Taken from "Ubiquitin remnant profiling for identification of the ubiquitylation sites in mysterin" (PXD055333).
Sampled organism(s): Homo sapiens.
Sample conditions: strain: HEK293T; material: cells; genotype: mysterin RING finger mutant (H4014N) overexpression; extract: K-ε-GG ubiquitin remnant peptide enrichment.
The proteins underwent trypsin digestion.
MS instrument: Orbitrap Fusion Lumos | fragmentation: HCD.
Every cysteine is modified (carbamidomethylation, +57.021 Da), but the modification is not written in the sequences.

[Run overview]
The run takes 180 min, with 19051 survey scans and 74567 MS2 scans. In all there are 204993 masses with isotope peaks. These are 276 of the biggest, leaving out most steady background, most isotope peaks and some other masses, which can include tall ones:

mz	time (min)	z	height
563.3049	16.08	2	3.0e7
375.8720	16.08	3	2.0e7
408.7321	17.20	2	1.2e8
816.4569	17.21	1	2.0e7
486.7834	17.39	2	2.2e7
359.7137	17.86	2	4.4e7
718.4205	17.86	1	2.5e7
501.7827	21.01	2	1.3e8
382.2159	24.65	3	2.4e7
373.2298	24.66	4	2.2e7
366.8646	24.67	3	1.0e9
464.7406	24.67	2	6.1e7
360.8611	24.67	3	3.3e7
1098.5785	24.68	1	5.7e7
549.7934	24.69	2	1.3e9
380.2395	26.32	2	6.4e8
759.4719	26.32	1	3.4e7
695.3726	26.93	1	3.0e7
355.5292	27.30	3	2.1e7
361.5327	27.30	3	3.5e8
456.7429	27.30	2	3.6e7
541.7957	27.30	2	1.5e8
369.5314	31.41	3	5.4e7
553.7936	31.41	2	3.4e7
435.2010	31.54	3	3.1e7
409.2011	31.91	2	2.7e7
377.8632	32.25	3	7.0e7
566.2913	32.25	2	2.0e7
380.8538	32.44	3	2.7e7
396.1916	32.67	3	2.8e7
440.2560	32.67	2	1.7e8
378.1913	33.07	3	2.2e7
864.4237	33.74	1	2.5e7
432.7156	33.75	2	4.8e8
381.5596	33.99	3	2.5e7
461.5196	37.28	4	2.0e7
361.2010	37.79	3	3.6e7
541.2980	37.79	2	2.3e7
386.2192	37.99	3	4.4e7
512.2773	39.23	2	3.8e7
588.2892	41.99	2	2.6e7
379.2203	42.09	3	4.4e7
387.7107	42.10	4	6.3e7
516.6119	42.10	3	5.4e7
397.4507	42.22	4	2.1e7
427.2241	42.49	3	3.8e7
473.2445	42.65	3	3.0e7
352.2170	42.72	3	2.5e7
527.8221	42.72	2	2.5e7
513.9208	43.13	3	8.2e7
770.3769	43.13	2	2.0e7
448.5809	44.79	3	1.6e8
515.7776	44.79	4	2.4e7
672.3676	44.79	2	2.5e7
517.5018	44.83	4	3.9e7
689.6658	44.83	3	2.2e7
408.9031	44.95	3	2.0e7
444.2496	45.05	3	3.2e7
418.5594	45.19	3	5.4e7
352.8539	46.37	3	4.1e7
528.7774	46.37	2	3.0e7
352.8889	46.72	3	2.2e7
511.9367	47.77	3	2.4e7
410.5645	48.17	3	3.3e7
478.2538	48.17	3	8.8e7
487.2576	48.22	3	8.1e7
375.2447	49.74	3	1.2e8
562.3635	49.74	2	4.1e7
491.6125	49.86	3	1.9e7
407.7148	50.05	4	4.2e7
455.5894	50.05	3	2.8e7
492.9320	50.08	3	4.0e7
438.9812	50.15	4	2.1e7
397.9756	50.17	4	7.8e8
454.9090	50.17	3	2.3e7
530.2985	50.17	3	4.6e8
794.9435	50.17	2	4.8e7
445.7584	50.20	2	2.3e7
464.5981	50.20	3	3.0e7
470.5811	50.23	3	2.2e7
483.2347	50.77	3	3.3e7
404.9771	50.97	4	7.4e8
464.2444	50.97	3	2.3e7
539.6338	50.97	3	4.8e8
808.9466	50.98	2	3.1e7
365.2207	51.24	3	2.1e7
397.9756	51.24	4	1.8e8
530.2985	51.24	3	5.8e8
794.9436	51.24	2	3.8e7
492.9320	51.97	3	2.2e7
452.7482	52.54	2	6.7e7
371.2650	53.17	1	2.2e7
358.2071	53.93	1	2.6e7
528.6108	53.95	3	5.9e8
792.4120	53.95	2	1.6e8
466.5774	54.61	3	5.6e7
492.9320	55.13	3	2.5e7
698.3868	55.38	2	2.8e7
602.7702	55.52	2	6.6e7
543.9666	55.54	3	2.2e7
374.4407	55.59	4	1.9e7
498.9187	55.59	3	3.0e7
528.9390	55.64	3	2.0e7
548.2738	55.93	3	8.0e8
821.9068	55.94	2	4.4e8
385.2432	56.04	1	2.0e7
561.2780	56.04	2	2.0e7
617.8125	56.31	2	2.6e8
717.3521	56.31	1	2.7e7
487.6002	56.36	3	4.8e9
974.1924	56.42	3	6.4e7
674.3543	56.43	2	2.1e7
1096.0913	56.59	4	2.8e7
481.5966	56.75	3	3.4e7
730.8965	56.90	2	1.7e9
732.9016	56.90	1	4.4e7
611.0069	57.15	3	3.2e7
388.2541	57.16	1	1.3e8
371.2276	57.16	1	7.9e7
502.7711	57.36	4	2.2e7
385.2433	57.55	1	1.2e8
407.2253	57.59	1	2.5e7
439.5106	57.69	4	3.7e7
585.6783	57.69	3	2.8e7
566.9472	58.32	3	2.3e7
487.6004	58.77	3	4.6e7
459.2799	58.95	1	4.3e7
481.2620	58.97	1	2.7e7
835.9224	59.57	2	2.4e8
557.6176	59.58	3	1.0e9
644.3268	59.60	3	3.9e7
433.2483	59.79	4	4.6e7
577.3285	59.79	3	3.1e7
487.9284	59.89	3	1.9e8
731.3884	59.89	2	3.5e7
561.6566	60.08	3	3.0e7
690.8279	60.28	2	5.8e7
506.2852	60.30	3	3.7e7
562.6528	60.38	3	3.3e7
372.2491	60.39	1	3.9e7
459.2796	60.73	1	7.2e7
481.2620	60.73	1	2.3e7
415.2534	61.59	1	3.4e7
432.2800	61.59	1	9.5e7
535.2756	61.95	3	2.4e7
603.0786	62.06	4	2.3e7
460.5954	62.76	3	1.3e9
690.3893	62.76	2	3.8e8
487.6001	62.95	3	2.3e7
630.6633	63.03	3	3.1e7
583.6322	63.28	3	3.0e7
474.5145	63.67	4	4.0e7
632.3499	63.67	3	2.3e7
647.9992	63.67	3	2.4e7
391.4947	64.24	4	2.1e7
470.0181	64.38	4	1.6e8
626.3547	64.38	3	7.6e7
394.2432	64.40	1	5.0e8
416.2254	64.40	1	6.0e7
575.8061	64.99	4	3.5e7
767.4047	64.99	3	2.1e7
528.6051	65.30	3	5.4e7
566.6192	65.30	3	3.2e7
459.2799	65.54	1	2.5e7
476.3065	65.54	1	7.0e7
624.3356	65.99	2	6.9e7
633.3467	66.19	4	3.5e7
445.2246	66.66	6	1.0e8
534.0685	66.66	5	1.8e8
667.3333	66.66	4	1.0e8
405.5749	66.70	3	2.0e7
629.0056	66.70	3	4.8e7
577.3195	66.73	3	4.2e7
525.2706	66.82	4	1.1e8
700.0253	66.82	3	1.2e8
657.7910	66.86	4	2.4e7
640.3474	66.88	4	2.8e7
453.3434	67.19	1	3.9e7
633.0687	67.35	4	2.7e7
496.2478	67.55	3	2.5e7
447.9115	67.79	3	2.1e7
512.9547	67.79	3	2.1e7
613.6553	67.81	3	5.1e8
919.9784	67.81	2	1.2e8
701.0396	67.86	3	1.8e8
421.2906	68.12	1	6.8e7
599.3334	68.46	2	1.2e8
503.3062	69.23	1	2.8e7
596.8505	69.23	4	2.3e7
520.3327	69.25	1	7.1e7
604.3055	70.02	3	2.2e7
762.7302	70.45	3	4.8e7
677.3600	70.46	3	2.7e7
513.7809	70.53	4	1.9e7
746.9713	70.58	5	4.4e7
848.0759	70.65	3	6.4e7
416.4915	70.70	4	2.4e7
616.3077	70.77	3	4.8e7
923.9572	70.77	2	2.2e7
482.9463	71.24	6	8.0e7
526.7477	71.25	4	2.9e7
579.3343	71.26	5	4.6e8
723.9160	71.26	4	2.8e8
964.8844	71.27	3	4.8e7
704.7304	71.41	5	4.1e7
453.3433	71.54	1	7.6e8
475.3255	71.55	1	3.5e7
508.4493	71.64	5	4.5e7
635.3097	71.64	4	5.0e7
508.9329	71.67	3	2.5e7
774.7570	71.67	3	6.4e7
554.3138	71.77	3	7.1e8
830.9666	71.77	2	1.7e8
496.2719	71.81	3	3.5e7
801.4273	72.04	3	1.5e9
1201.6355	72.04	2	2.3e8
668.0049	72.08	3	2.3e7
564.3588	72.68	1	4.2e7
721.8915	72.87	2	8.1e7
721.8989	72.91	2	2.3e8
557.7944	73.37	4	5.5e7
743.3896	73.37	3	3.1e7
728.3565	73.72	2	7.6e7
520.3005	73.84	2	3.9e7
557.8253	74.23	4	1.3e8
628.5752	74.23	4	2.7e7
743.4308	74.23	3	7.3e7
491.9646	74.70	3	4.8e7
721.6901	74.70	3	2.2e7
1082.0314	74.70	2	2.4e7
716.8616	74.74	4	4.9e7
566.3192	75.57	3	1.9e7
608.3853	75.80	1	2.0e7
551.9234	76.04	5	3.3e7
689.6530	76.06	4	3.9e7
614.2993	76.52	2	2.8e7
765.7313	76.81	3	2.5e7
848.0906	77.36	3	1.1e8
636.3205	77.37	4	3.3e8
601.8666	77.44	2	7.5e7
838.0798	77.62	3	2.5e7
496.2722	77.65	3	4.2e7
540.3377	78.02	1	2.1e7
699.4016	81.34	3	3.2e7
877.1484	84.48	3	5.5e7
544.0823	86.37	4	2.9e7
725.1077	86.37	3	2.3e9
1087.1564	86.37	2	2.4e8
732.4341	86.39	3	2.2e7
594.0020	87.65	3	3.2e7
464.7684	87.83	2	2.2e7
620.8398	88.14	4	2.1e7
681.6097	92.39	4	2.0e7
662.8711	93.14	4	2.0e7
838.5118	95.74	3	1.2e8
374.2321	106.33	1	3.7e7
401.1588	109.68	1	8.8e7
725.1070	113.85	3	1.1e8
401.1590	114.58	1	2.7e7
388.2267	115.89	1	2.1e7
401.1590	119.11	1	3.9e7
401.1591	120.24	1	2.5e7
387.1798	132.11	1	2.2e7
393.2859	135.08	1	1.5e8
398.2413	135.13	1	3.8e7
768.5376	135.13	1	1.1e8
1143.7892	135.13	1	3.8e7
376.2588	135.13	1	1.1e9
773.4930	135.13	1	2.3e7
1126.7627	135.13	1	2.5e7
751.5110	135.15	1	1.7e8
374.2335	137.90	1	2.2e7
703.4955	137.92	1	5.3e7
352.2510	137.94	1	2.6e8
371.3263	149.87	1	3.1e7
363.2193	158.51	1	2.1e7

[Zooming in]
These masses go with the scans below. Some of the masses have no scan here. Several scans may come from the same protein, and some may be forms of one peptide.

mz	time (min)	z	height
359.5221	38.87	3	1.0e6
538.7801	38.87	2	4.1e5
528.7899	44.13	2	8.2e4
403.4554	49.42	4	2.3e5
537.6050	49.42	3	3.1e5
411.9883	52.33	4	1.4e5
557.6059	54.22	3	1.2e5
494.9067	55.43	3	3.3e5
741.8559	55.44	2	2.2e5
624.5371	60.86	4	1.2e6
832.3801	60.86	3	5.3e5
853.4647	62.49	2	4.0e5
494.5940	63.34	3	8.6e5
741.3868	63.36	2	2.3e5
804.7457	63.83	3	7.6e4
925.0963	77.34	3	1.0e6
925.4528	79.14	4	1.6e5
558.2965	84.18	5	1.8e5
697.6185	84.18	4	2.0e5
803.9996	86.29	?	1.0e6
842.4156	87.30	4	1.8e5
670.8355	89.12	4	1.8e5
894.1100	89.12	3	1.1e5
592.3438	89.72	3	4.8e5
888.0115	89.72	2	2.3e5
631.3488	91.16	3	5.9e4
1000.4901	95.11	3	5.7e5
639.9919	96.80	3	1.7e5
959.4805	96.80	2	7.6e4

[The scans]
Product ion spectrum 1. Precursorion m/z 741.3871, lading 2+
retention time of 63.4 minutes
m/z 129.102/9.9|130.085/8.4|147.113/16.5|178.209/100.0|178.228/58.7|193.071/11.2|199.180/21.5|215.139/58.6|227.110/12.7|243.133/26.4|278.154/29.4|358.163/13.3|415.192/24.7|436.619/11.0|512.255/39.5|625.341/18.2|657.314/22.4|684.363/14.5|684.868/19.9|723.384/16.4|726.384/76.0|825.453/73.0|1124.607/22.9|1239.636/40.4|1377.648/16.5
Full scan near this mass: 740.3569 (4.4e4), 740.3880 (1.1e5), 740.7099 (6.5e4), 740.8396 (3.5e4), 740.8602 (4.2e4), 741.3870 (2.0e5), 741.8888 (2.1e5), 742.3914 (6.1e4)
Peak assignments: y1 (147.113), y2 (278.154), y4 (512.255), y5 (625.341), y6 (726.384), y7 (825.453), y9 (1124.607), y10 (1239.636), b2 (243.133), b3 (358.163), b5 (657.314), y1-H2O (129.102), y1-NH3 (130.085), a2 (215.139), int. DGK(gg) (415.192)
Shortlist:
1) LEDGK(gg)VTISFMK (confidence 99%)

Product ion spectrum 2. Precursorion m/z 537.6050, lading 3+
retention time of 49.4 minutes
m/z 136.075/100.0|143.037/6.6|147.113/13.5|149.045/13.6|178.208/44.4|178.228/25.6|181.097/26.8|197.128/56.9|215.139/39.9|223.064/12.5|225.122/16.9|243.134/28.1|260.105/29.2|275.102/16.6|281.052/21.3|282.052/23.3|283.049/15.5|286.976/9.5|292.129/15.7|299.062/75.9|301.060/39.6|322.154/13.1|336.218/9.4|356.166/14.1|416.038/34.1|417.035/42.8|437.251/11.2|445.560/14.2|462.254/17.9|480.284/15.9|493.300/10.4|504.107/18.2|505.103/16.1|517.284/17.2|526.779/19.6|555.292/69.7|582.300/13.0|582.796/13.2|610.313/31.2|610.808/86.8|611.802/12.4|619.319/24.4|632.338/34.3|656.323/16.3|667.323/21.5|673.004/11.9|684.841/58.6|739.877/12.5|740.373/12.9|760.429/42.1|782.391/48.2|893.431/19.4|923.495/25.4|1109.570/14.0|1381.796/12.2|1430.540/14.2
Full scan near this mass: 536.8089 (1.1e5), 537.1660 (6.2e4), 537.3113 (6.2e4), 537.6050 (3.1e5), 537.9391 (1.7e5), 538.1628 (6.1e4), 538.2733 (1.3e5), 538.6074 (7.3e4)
Peak assignments: y1 (147.113), y4 (632.338), y5 (760.429), y6 (923.495), y6²⁺ (462.254), y7 (1109.570), y7²⁺ (555.292), y8²⁺ (619.319), y9²⁺ (684.841), b2 (243.134), y8-H2O²⁺ (610.313), y8-NH3²⁺ (610.808), b2-H2O (225.122), b3-H2O (356.166), a2 (215.139), int. MQ (260.105), imm. Y (136.075)
Shortlist:
1) ELMQWYKDQK(gg)K (confidence 75%)
2) ELMQWYKDQKK(gg) (confidence 20%)
The site of the modification is ambiguous.

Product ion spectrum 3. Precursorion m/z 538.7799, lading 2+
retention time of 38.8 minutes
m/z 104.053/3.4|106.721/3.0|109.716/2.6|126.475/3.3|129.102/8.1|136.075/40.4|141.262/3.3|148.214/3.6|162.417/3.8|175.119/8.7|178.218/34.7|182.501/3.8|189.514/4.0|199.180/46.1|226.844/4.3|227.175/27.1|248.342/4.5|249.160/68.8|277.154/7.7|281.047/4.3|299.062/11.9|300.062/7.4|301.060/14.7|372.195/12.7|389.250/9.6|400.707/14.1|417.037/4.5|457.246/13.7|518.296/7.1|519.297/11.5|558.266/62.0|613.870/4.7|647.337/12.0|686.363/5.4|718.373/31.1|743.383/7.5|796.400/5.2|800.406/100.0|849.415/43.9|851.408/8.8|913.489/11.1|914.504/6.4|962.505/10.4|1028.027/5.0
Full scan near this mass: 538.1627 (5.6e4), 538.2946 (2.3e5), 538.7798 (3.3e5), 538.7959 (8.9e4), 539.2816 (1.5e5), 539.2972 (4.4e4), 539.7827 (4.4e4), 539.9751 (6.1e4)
Peak assignments: y1 (175.119), y4 (558.266), y5 (800.406), y5²⁺ (400.707), y6 (913.489), y6²⁺ (457.246), b2 (277.154), b3 (519.297), a2 (249.160), imm. Y (136.075)
Shortlist:
1) YIK(gg)GYYR (confidence 90%)

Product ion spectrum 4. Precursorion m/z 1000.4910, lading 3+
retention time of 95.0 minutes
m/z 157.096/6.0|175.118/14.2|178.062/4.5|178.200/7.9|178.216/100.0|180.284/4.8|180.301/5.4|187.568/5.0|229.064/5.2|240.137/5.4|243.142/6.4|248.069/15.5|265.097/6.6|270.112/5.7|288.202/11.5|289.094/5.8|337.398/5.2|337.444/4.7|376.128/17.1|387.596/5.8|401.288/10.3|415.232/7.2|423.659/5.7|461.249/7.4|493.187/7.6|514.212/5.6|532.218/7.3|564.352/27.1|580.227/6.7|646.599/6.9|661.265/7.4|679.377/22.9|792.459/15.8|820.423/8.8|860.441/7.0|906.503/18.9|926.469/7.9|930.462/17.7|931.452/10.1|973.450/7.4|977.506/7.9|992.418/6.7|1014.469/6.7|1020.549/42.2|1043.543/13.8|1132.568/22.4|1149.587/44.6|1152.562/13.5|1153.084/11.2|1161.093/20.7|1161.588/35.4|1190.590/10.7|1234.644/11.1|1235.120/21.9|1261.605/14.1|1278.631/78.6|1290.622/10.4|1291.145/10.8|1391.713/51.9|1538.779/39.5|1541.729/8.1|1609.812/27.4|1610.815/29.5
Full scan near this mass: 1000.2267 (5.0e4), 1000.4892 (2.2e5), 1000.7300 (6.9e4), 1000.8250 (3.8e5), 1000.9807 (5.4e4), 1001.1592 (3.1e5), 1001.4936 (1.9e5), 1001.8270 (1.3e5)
Peak assignments: y1 (175.118), y2 (288.202), y3 (401.288), y4 (564.352), y5 (679.377), y6 (792.459), y7 (906.503), y8 (1020.549), y9 (1149.587), y10 (1278.631), y11 (1391.713), y12 (1538.779), y13 (1609.812), y14²⁺ (926.469), y18²⁺ (1132.568), y19²⁺ (1161.093), b2 (157.096), b5 (532.218), y10-NH3 (1261.605), y19-NH3²⁺ (1152.562), b5-H2O (514.212), b6-H2O (661.265), int. SC (248.069), int. CQ (289.094), int. SCQ (376.128), int. TK(gg)A (415.232), int. K(gg)AF (461.249), int. CQFG (493.187), y19²⁺ isotope (1161.588), y13 isotope (1610.815)
Shortlist:
1) GVSCQFGPDVTK(gg)AFLEENNLDYIIR (confidence 99%)

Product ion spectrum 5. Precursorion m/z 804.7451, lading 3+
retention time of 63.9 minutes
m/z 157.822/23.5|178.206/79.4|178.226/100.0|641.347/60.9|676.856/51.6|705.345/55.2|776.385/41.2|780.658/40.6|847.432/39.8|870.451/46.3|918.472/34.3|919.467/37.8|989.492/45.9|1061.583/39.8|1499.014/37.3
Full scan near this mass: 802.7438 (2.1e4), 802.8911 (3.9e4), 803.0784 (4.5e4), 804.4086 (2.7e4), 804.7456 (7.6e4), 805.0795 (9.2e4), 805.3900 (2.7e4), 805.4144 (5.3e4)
Peak assignments: y7 (705.345), y8 (776.385), y9 (847.432), y10 (918.472), y11 (989.492), b13²⁺ (676.856), y10 isotope (919.467)
Shortlist:
1) DK(gg)LAQQQAAAAAAAAAAASQQGSAK (confidence 90%)

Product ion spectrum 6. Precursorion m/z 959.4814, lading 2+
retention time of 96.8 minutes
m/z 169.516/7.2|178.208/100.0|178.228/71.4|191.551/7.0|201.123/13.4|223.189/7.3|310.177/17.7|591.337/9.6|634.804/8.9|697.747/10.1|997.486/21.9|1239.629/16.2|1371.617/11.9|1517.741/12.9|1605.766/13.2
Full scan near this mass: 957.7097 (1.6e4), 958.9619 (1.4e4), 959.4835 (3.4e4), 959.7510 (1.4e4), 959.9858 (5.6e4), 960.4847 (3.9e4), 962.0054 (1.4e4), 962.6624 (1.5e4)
Peak assignments: y2 (310.177), y7 (997.486), y8 (1239.629), y10 (1517.741), b2 (201.123)
Shortlist:
1) VTISFMK(gg)ELMQWYK (confidence 90%)

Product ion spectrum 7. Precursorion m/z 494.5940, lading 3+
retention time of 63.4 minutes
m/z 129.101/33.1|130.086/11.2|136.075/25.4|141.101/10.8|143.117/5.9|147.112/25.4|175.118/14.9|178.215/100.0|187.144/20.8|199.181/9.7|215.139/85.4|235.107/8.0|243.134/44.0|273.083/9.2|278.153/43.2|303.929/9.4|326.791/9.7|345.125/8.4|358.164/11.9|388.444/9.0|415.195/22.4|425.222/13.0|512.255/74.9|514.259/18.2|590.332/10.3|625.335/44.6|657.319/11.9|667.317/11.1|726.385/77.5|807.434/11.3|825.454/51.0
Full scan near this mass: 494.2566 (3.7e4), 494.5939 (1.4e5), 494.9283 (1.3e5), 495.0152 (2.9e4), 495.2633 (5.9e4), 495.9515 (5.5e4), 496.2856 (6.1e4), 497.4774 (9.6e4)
Same neutral mass as scan 1, at another charge and at about the same time. Recurring here: scan 1's b3, b5, y1, y2, y4, y5, y6 and y7.
Peak assignments: y1 (147.112), y2 (278.153), y3 (425.222), y4 (512.255), y5 (625.335), y6 (726.385), y7 (825.454), b2 (243.134), b3 (358.164), b5 (657.319), y1-H2O (129.101), y1-NH3 (130.086), a2 (215.139), int. SF (235.107), int. DGK(gg) (415.195), int. DGK(gg)V (514.259)
Shortlist:
1) LEDGK(gg)VTISFMK (confidence 99%)

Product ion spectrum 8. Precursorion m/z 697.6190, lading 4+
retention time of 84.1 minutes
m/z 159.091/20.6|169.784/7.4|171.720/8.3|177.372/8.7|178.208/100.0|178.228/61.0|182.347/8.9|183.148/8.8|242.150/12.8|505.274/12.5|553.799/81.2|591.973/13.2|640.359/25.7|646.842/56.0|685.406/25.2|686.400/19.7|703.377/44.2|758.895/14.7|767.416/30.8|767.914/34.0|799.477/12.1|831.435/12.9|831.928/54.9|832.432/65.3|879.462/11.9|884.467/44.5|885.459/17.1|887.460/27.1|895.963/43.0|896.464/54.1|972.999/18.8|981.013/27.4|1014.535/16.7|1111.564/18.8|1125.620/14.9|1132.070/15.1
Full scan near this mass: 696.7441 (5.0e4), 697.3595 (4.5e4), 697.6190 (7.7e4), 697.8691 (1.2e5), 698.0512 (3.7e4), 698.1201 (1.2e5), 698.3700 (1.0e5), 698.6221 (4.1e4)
Peak assignments: y8²⁺ (505.274), y9²⁺ (553.799), y10²⁺ (646.842), y11²⁺ (703.377), y12²⁺ (767.416), y13²⁺ (831.928), y14²⁺ (895.963), y16²⁺ (981.013), b7 (884.467), b9 (1125.620), y12-NH3²⁺ (758.895), y14-NH3²⁺ (887.460), b13-H2O²⁺ (832.432), int. LQ (242.150), imm. W (159.091), y12²⁺ isotope (767.914), y14²⁺ isotope (896.464)
Shortlist:
1) AK(gg)VLDWGLQEQLWPHMEALRPR (confidence 90%)

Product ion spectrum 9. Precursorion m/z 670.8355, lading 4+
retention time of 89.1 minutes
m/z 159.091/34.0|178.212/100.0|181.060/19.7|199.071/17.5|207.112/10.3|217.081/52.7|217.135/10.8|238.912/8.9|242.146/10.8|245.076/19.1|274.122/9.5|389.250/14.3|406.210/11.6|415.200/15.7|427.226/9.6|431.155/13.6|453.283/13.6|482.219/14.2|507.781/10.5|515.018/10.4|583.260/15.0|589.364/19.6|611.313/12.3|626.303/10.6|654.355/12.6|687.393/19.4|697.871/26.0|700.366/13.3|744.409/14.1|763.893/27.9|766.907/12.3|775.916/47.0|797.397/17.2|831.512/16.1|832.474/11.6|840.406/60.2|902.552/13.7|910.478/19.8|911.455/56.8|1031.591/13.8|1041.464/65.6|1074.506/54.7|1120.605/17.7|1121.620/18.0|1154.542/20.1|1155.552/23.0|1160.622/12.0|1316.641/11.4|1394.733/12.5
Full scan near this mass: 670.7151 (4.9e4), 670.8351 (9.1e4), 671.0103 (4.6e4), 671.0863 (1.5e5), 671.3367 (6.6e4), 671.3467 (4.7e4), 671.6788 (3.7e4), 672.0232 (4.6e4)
Peak assignments: y3 (482.219), y4 (583.260), y7 (840.406), y8 (911.455), y9 (1074.506), y10 (1316.641), y12²⁺ (763.893), b2 (245.076), b3 (431.155), b6 (797.397), b8 (1041.464), b9 (1154.542), b10²⁺ (626.303), a2 (217.081), int. K(gg)Y (406.210), int. PIK(gg) (453.283), int. PIK(gg)YAG (744.409), imm. W (159.091), b9 isotope (1155.552)
Shortlist:
1) DEWLRPEDLPIK(gg)YAGLSTCFR (confidence 99%)

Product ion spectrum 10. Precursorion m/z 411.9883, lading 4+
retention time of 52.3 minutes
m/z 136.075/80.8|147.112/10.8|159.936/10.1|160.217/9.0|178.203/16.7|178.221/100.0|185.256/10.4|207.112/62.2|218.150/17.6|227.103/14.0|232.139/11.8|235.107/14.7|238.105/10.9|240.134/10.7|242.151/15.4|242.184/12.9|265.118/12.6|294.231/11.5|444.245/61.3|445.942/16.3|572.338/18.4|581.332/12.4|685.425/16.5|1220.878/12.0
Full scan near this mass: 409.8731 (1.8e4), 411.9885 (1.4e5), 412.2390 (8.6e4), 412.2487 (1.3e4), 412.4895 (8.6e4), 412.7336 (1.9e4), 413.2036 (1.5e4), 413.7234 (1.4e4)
Peak assignments: y1 (147.112), y2 (218.150), y4 (444.245), y5 (572.338), y6 (685.425), b2 (235.107), a2 (207.112), int. PE (227.103), int. LQ (242.151), int. LK (242.184), imm. Y (136.075)
Shortlist:
1) AYEK(gg)LQILKPEAK (confidence 99%)

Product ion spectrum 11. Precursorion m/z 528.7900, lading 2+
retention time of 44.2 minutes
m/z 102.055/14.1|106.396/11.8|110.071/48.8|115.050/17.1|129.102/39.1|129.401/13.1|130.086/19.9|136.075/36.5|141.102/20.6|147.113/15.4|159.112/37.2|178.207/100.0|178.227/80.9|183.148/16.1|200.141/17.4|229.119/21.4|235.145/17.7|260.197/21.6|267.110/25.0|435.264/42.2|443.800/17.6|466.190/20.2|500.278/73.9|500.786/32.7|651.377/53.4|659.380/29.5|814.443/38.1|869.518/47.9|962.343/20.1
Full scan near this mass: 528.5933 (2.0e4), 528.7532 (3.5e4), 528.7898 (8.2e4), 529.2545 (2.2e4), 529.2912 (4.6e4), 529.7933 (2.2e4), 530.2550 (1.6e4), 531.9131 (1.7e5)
Peak assignments: none
Shortlist: unidentified

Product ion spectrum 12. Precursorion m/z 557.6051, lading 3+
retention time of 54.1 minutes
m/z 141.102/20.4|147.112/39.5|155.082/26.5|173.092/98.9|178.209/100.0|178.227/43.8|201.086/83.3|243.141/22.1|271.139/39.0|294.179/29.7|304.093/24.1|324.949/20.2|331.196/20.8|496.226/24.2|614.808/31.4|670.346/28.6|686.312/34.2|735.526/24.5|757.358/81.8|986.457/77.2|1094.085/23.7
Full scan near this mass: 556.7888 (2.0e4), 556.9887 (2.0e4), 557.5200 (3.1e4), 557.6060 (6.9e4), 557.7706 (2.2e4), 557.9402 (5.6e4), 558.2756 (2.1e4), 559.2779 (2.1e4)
Peak assignments: y1 (147.112), y2 (294.179), y5 (686.312), y6 (757.358), y8 (986.457), y9²⁺ (614.808), b2 (201.086), a2 (173.092)
Shortlist:
1) AEELK(gg)TQANDYFK (confidence 99%)

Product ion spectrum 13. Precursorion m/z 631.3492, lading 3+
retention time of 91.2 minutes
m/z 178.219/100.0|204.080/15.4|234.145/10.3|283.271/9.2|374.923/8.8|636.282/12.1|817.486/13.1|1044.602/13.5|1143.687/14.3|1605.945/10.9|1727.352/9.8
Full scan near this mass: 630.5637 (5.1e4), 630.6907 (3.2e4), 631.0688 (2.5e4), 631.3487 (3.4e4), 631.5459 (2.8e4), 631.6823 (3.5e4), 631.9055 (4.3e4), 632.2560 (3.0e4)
Peak assignments: y2 (234.145), y6 (817.486), y8 (1044.602), y9 (1143.687), b5 (636.282), a2 (204.080)
Shortlist:
1) CAYQILVQVK(gg)EVLSK (confidence 90%)

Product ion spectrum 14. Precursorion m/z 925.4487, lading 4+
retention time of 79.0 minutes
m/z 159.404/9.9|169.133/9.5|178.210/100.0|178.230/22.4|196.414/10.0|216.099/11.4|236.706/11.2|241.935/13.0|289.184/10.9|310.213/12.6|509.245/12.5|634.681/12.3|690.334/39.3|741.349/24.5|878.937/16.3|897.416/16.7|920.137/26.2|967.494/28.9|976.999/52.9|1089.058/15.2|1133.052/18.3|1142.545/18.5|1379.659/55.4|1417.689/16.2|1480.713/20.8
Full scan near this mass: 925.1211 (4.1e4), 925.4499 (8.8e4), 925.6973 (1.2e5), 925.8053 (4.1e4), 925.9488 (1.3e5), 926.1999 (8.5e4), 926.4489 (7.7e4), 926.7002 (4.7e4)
Peak assignments: y8 (967.494), y12 (1379.659), y12²⁺ (690.334), y13 (1480.713), y15²⁺ (878.937), y17²⁺ (976.999), b12 (1417.689), y20-NH3²⁺ (1133.052), b6-H2O (741.349), int. QS (216.099), int. PVL (310.213)
Shortlist:
1) EVSK(gg)SNVVDDMVQSNPVLYTPGEEPDHCVVIK (confidence 60%)

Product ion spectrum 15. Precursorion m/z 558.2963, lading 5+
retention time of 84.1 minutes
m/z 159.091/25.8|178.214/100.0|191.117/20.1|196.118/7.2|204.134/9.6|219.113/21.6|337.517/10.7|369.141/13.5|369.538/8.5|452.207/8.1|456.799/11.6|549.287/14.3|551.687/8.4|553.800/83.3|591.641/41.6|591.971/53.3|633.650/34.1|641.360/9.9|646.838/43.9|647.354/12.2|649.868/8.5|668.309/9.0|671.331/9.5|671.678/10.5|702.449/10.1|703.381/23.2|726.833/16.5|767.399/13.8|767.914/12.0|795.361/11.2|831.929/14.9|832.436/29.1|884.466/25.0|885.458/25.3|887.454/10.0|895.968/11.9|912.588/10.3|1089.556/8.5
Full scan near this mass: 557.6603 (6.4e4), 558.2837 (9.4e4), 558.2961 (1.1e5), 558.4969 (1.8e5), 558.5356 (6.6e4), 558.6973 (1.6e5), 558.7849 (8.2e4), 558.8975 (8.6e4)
The same neutral mass as scan 8, at another charge and at about the same time. Recurring here: scan 8's b7, y9²⁺, y10²⁺, y11²⁺, y12²⁺, y13²⁺ and y14²⁺.
Peak assignments: y9²⁺ (553.800), y9³⁺ (369.538), y10²⁺ (646.838), y11²⁺ (703.381), y12²⁺ (767.399), y13²⁺ (831.929), y14²⁺ (895.968), b5 (641.360), b7 (884.466), y9-NH3 (1089.556), y14-NH3²⁺ (887.454), b13-H2O²⁺ (832.436), imm. W (159.091)
Shortlist:
1) AK(gg)VLDWGLQEQLWPHMEALRPR (confidence 90%)

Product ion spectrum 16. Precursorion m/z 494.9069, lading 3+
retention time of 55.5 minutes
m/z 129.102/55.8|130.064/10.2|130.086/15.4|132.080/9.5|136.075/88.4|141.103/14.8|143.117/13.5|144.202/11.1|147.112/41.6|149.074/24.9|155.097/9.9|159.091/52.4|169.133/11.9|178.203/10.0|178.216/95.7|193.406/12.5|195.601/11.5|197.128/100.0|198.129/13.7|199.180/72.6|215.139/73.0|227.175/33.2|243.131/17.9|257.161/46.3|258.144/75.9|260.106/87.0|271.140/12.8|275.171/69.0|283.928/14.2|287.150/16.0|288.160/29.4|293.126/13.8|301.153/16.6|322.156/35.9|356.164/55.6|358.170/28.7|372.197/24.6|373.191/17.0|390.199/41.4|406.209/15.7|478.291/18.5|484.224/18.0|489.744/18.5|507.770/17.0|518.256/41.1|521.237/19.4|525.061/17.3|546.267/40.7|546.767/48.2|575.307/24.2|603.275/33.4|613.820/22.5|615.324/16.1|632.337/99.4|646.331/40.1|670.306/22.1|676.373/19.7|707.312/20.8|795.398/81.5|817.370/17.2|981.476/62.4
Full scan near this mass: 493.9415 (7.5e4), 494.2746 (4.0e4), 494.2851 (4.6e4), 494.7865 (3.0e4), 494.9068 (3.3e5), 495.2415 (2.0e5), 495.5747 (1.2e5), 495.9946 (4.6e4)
Peak assignments: y1 (147.112), y2 (275.171), y3 (390.199), y3²⁺ (195.601), y4 (632.337), y5 (795.398), y6 (981.476), b2 (243.131), y1-H2O (129.102), y1-NH3 (130.086), y2-H2O (257.161), y2-NH3 (258.144), y7-H2O²⁺ (546.267), y7-NH3²⁺ (546.767), b3-H2O (356.164), b4-H2O (484.224), b5-H2O (670.306), a2 (215.139), int. MQ (260.106), int. K(gg)D (358.170), int. LMQ (373.191), int. YK(gg) (406.209), int. YK(gg)D (521.237), int. WYK(gg)D (707.312), imm. Y (136.075), imm. W (159.091)
Shortlist:
1) ELMQWYK(gg)DQK (confidence 99%)

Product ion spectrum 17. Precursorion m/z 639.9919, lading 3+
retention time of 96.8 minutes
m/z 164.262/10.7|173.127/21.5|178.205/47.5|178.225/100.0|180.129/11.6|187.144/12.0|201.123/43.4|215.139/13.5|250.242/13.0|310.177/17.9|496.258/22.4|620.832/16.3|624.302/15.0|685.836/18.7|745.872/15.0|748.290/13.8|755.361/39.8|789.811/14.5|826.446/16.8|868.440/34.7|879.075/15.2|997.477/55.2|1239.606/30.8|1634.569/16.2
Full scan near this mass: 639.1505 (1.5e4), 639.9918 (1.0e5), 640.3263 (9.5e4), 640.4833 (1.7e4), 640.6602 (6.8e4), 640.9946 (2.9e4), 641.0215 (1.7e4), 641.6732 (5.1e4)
Same neutral mass as scan 6, in a different charge state and at about the same time. The peaks in common include that scan's b2, y2, y7 and y8.
Peak assignments: y2 (310.177), y3 (496.258), y4 (624.302), y5 (755.361), y6 (868.440), y7 (997.477), y8 (1239.606), y9²⁺ (685.836), b2 (201.123), a2 (173.127), int. TI-CO (187.144), int. TI (215.139)
Shortlist:
1) VTISFMK(gg)ELMQWYK (confidence 99%)

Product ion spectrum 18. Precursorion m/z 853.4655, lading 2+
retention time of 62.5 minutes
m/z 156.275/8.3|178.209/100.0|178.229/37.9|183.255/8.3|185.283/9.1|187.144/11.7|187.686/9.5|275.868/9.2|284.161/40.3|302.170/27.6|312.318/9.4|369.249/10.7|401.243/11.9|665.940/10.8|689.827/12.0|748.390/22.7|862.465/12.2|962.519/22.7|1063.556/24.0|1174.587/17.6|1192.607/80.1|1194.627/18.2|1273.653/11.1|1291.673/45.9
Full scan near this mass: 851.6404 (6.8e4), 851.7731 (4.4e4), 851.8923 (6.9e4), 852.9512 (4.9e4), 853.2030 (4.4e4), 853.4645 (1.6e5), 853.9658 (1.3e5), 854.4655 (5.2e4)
Peak assignments: y5 (748.390), y7 (962.519), y8 (1063.556), y9 (1192.607), y10 (1291.673), b3 (302.170), y9-H2O (1174.587), y10-H2O (1273.653), b3-H2O (284.161), int. STLV (401.243)
Shortlist:
1) LSTLVETTLK(gg)ETEK (confidence 70%)
2) LSTLVETTLKETEK(gg) (confidence 20%)
The site of the modification is ambiguous.

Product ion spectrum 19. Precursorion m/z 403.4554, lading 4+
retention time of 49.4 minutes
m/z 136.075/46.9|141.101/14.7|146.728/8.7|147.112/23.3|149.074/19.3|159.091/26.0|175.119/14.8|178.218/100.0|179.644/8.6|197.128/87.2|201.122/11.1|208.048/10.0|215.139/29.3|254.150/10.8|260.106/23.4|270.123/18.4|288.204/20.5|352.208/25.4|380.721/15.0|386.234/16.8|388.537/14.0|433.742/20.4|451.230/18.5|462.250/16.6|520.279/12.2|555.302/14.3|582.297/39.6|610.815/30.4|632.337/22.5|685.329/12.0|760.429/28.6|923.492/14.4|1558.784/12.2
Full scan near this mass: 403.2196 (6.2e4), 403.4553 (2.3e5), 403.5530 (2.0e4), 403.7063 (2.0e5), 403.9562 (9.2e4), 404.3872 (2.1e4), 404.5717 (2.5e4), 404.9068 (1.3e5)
Relative to scan 16, the neutral mass is about 128.09 Da heavier. Shared peaks include scan 16's y1. Shifted by that mass: scan 16's y4 to 760.429 (y5 here), y5 to 923.492 (y6 here).
Peak assignments: y1 (147.112), y4 (632.337), y5 (760.429), y5²⁺ (380.721), y5³⁺ (254.150), y6 (923.492), y6²⁺ (462.250), a2 (215.139), imm. Y (136.075), imm. W (159.091)
Shortlist:
1) ELMQWYKDQK(gg)K (confidence 80%)
2) ELMQWYK(gg)DQKK (confidence 10%)
The site of the modification is ambiguous.

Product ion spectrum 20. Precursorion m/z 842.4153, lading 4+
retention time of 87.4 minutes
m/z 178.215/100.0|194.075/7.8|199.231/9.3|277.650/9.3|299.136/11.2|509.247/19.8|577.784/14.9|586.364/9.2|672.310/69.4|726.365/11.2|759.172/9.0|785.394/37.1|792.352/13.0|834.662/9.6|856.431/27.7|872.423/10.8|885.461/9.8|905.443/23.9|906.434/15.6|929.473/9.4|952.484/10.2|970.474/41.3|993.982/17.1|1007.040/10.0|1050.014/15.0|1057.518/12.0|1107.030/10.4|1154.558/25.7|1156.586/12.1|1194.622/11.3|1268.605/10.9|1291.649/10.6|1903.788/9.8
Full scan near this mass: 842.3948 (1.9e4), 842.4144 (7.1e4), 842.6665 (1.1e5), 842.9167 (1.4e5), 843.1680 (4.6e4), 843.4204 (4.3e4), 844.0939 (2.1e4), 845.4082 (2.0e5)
Peak assignments: y4 (509.247), y5 (672.310), y6 (785.394), y7 (856.431), y8 (970.474), y10 (1154.558), y10²⁺ (577.784), y11 (1268.605), b7 (792.352), b8 (905.443), b14²⁺ (872.423), int. NPS (299.136)
Shortlist:
1) AKDYENAIK(gg)FYSQAIELNPSNAIYYGNR (confidence 90%)

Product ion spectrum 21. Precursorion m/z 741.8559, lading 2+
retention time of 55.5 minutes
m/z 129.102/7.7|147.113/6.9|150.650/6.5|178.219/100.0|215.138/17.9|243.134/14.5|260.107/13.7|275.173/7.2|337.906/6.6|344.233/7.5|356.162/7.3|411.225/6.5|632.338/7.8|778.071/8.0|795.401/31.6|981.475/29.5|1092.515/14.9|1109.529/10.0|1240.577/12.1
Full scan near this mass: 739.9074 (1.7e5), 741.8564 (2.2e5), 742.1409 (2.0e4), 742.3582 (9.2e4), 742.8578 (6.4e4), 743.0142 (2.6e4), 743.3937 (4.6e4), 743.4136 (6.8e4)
Same neutral mass as scan 16, at another charge and at about the same time. The peaks in common include scan 16's b2, y1, y2, y4, y5 and y6.
Peak assignments: y1 (147.113), y2 (275.173), y4 (632.338), y5 (795.401), y6 (981.475), y7 (1109.529), y8 (1240.577), b2 (243.134), y1-H2O (129.102), y7-NH3 (1092.515), b3-H2O (356.162), a2 (215.138), int. MQ (260.107)
Shortlist:
1) ELMQWYK(gg)DQK (confidence 99%)

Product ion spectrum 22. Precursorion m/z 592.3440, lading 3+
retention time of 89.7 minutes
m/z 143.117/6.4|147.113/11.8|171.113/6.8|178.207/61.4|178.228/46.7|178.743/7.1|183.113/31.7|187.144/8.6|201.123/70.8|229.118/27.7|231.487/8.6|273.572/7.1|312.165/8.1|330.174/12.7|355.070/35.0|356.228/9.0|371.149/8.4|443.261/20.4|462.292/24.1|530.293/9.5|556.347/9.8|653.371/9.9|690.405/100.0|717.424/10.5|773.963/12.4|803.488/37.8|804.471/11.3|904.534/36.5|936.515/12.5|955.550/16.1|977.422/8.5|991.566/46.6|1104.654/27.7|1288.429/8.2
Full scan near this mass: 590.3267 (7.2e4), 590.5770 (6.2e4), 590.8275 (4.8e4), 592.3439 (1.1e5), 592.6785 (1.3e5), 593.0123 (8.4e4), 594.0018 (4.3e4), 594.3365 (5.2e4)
Peak assignments: y1 (147.113), y4 (462.292), y6 (690.405), y7 (803.488), y8 (904.534), y9 (991.566), y10 (1104.654), y12²⁺ (717.424), y13²⁺ (773.963), b2 (229.118), a2 (201.123), int. K(gg)L (356.228), int. LSK(gg) (443.261), int. SK(gg)LS (530.293), int. LSK(gg)L (556.347)
Shortlist:
1) EVLSK(gg)LSTLVETTLK (confidence 99%)

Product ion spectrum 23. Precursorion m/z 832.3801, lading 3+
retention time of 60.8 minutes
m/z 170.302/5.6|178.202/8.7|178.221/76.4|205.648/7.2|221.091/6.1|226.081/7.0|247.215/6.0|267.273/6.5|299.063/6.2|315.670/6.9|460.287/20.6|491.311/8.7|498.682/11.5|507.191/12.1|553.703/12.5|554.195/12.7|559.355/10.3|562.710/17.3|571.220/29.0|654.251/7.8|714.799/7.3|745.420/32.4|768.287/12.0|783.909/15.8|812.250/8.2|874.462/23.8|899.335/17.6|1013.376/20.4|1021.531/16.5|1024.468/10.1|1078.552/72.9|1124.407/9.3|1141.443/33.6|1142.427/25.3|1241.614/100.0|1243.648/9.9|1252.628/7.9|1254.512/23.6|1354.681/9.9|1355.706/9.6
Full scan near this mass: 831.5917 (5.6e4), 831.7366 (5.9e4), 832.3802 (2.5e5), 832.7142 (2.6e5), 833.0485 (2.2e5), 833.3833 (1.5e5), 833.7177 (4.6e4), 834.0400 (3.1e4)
Peak assignments: y3 (460.287), y4 (559.355), y6 (745.420), y7 (874.462), y8 (1021.531), y9 (1078.552), y10 (1241.614), b6 (654.251), b7 (768.287), b8 (899.335), b9 (1013.376), b9²⁺ (507.191), b10 (1141.443), b10²⁺ (571.220), b11 (1254.512), b9-NH3²⁺ (498.682), b10-NH3 (1124.407), b10-NH3²⁺ (562.710), int. YG (221.091)
Shortlist:
1) GNHETDNMNQIYGFEGEVK(gg)AK (confidence 98%)

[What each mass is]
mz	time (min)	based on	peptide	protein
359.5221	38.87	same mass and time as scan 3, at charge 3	YIK(gg)GYYR	PPP5C
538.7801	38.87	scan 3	YIK(gg)GYYR	PPP5C
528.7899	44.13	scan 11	unknown	-
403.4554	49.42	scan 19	ELMQWYKDQK(gg)K (site uncertain)	PPP5C
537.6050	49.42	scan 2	ELMQWYKDQK(gg)K (site uncertain)	PPP5C
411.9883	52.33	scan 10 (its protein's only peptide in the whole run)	AYEK(gg)LQILKPEAK	DUSP12 (rests on one peptide)
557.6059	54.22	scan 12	AEELK(gg)TQANDYFK	PPP5C
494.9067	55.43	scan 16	ELMQWYK(gg)DQK	PPP5C
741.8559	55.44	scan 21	ELMQWYK(gg)DQK	PPP5C
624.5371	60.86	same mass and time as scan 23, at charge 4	GNHETDNMNQIYGFEGEVK(gg)AK	PPP5C
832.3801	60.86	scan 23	GNHETDNMNQIYGFEGEVK(gg)AK	PPP5C
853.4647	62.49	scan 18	LSTLVETTLK(gg)ETEK (site uncertain)	PPP5C
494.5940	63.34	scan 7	LEDGK(gg)VTISFMK	PPP5C
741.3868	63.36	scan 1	LEDGK(gg)VTISFMK	PPP5C
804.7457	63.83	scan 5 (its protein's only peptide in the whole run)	DK(gg)LAQQQAAAAAAAAAAASQQGSAK	TBL1XR1 (rests on one peptide)
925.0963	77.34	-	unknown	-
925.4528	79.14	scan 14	EVSK(gg)SNVVDDMVQSNPVLYTPGEEPDHCVVIK (uncertain)	ISYNA1, if the peptide is right
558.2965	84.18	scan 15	AK(gg)VLDWGLQEQLWPHMEALRPR	ISYNA1
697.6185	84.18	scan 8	AK(gg)VLDWGLQEQLWPHMEALRPR	ISYNA1
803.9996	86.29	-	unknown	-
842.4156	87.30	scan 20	AKDYENAIK(gg)FYSQAIELNPSNAIYYGNR	PPP5C
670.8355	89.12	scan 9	DEWLRPEDLPIK(gg)YAGLSTCFR	SARS1
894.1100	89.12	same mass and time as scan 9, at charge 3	DEWLRPEDLPIK(gg)YAGLSTCFR	SARS1
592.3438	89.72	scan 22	EVLSK(gg)LSTLVETTLK	PPP5C
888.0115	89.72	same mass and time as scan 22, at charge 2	EVLSK(gg)LSTLVETTLK	PPP5C
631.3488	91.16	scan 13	CAYQILVQVK(gg)EVLSK	PPP5C
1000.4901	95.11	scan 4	GVSCQFGPDVTK(gg)AFLEENNLDYIIR	PPP5C
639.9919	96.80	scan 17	VTISFMK(gg)ELMQWYK	PPP5C
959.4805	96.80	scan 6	VTISFMK(gg)ELMQWYK	PPP5C

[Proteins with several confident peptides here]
- Scans 1, 2, 3, 4, 6, 7, 12, 13, 16, 17, 18, 19, 20, 21, 22 and 23: 12 peptides of Serine/threonine-protein phosphatase 5 (PPP5C, P53041). These scans cover residues 28-68, 95-101, 181-203, 208-236, 302-322 and 401-425 of its 499 residues.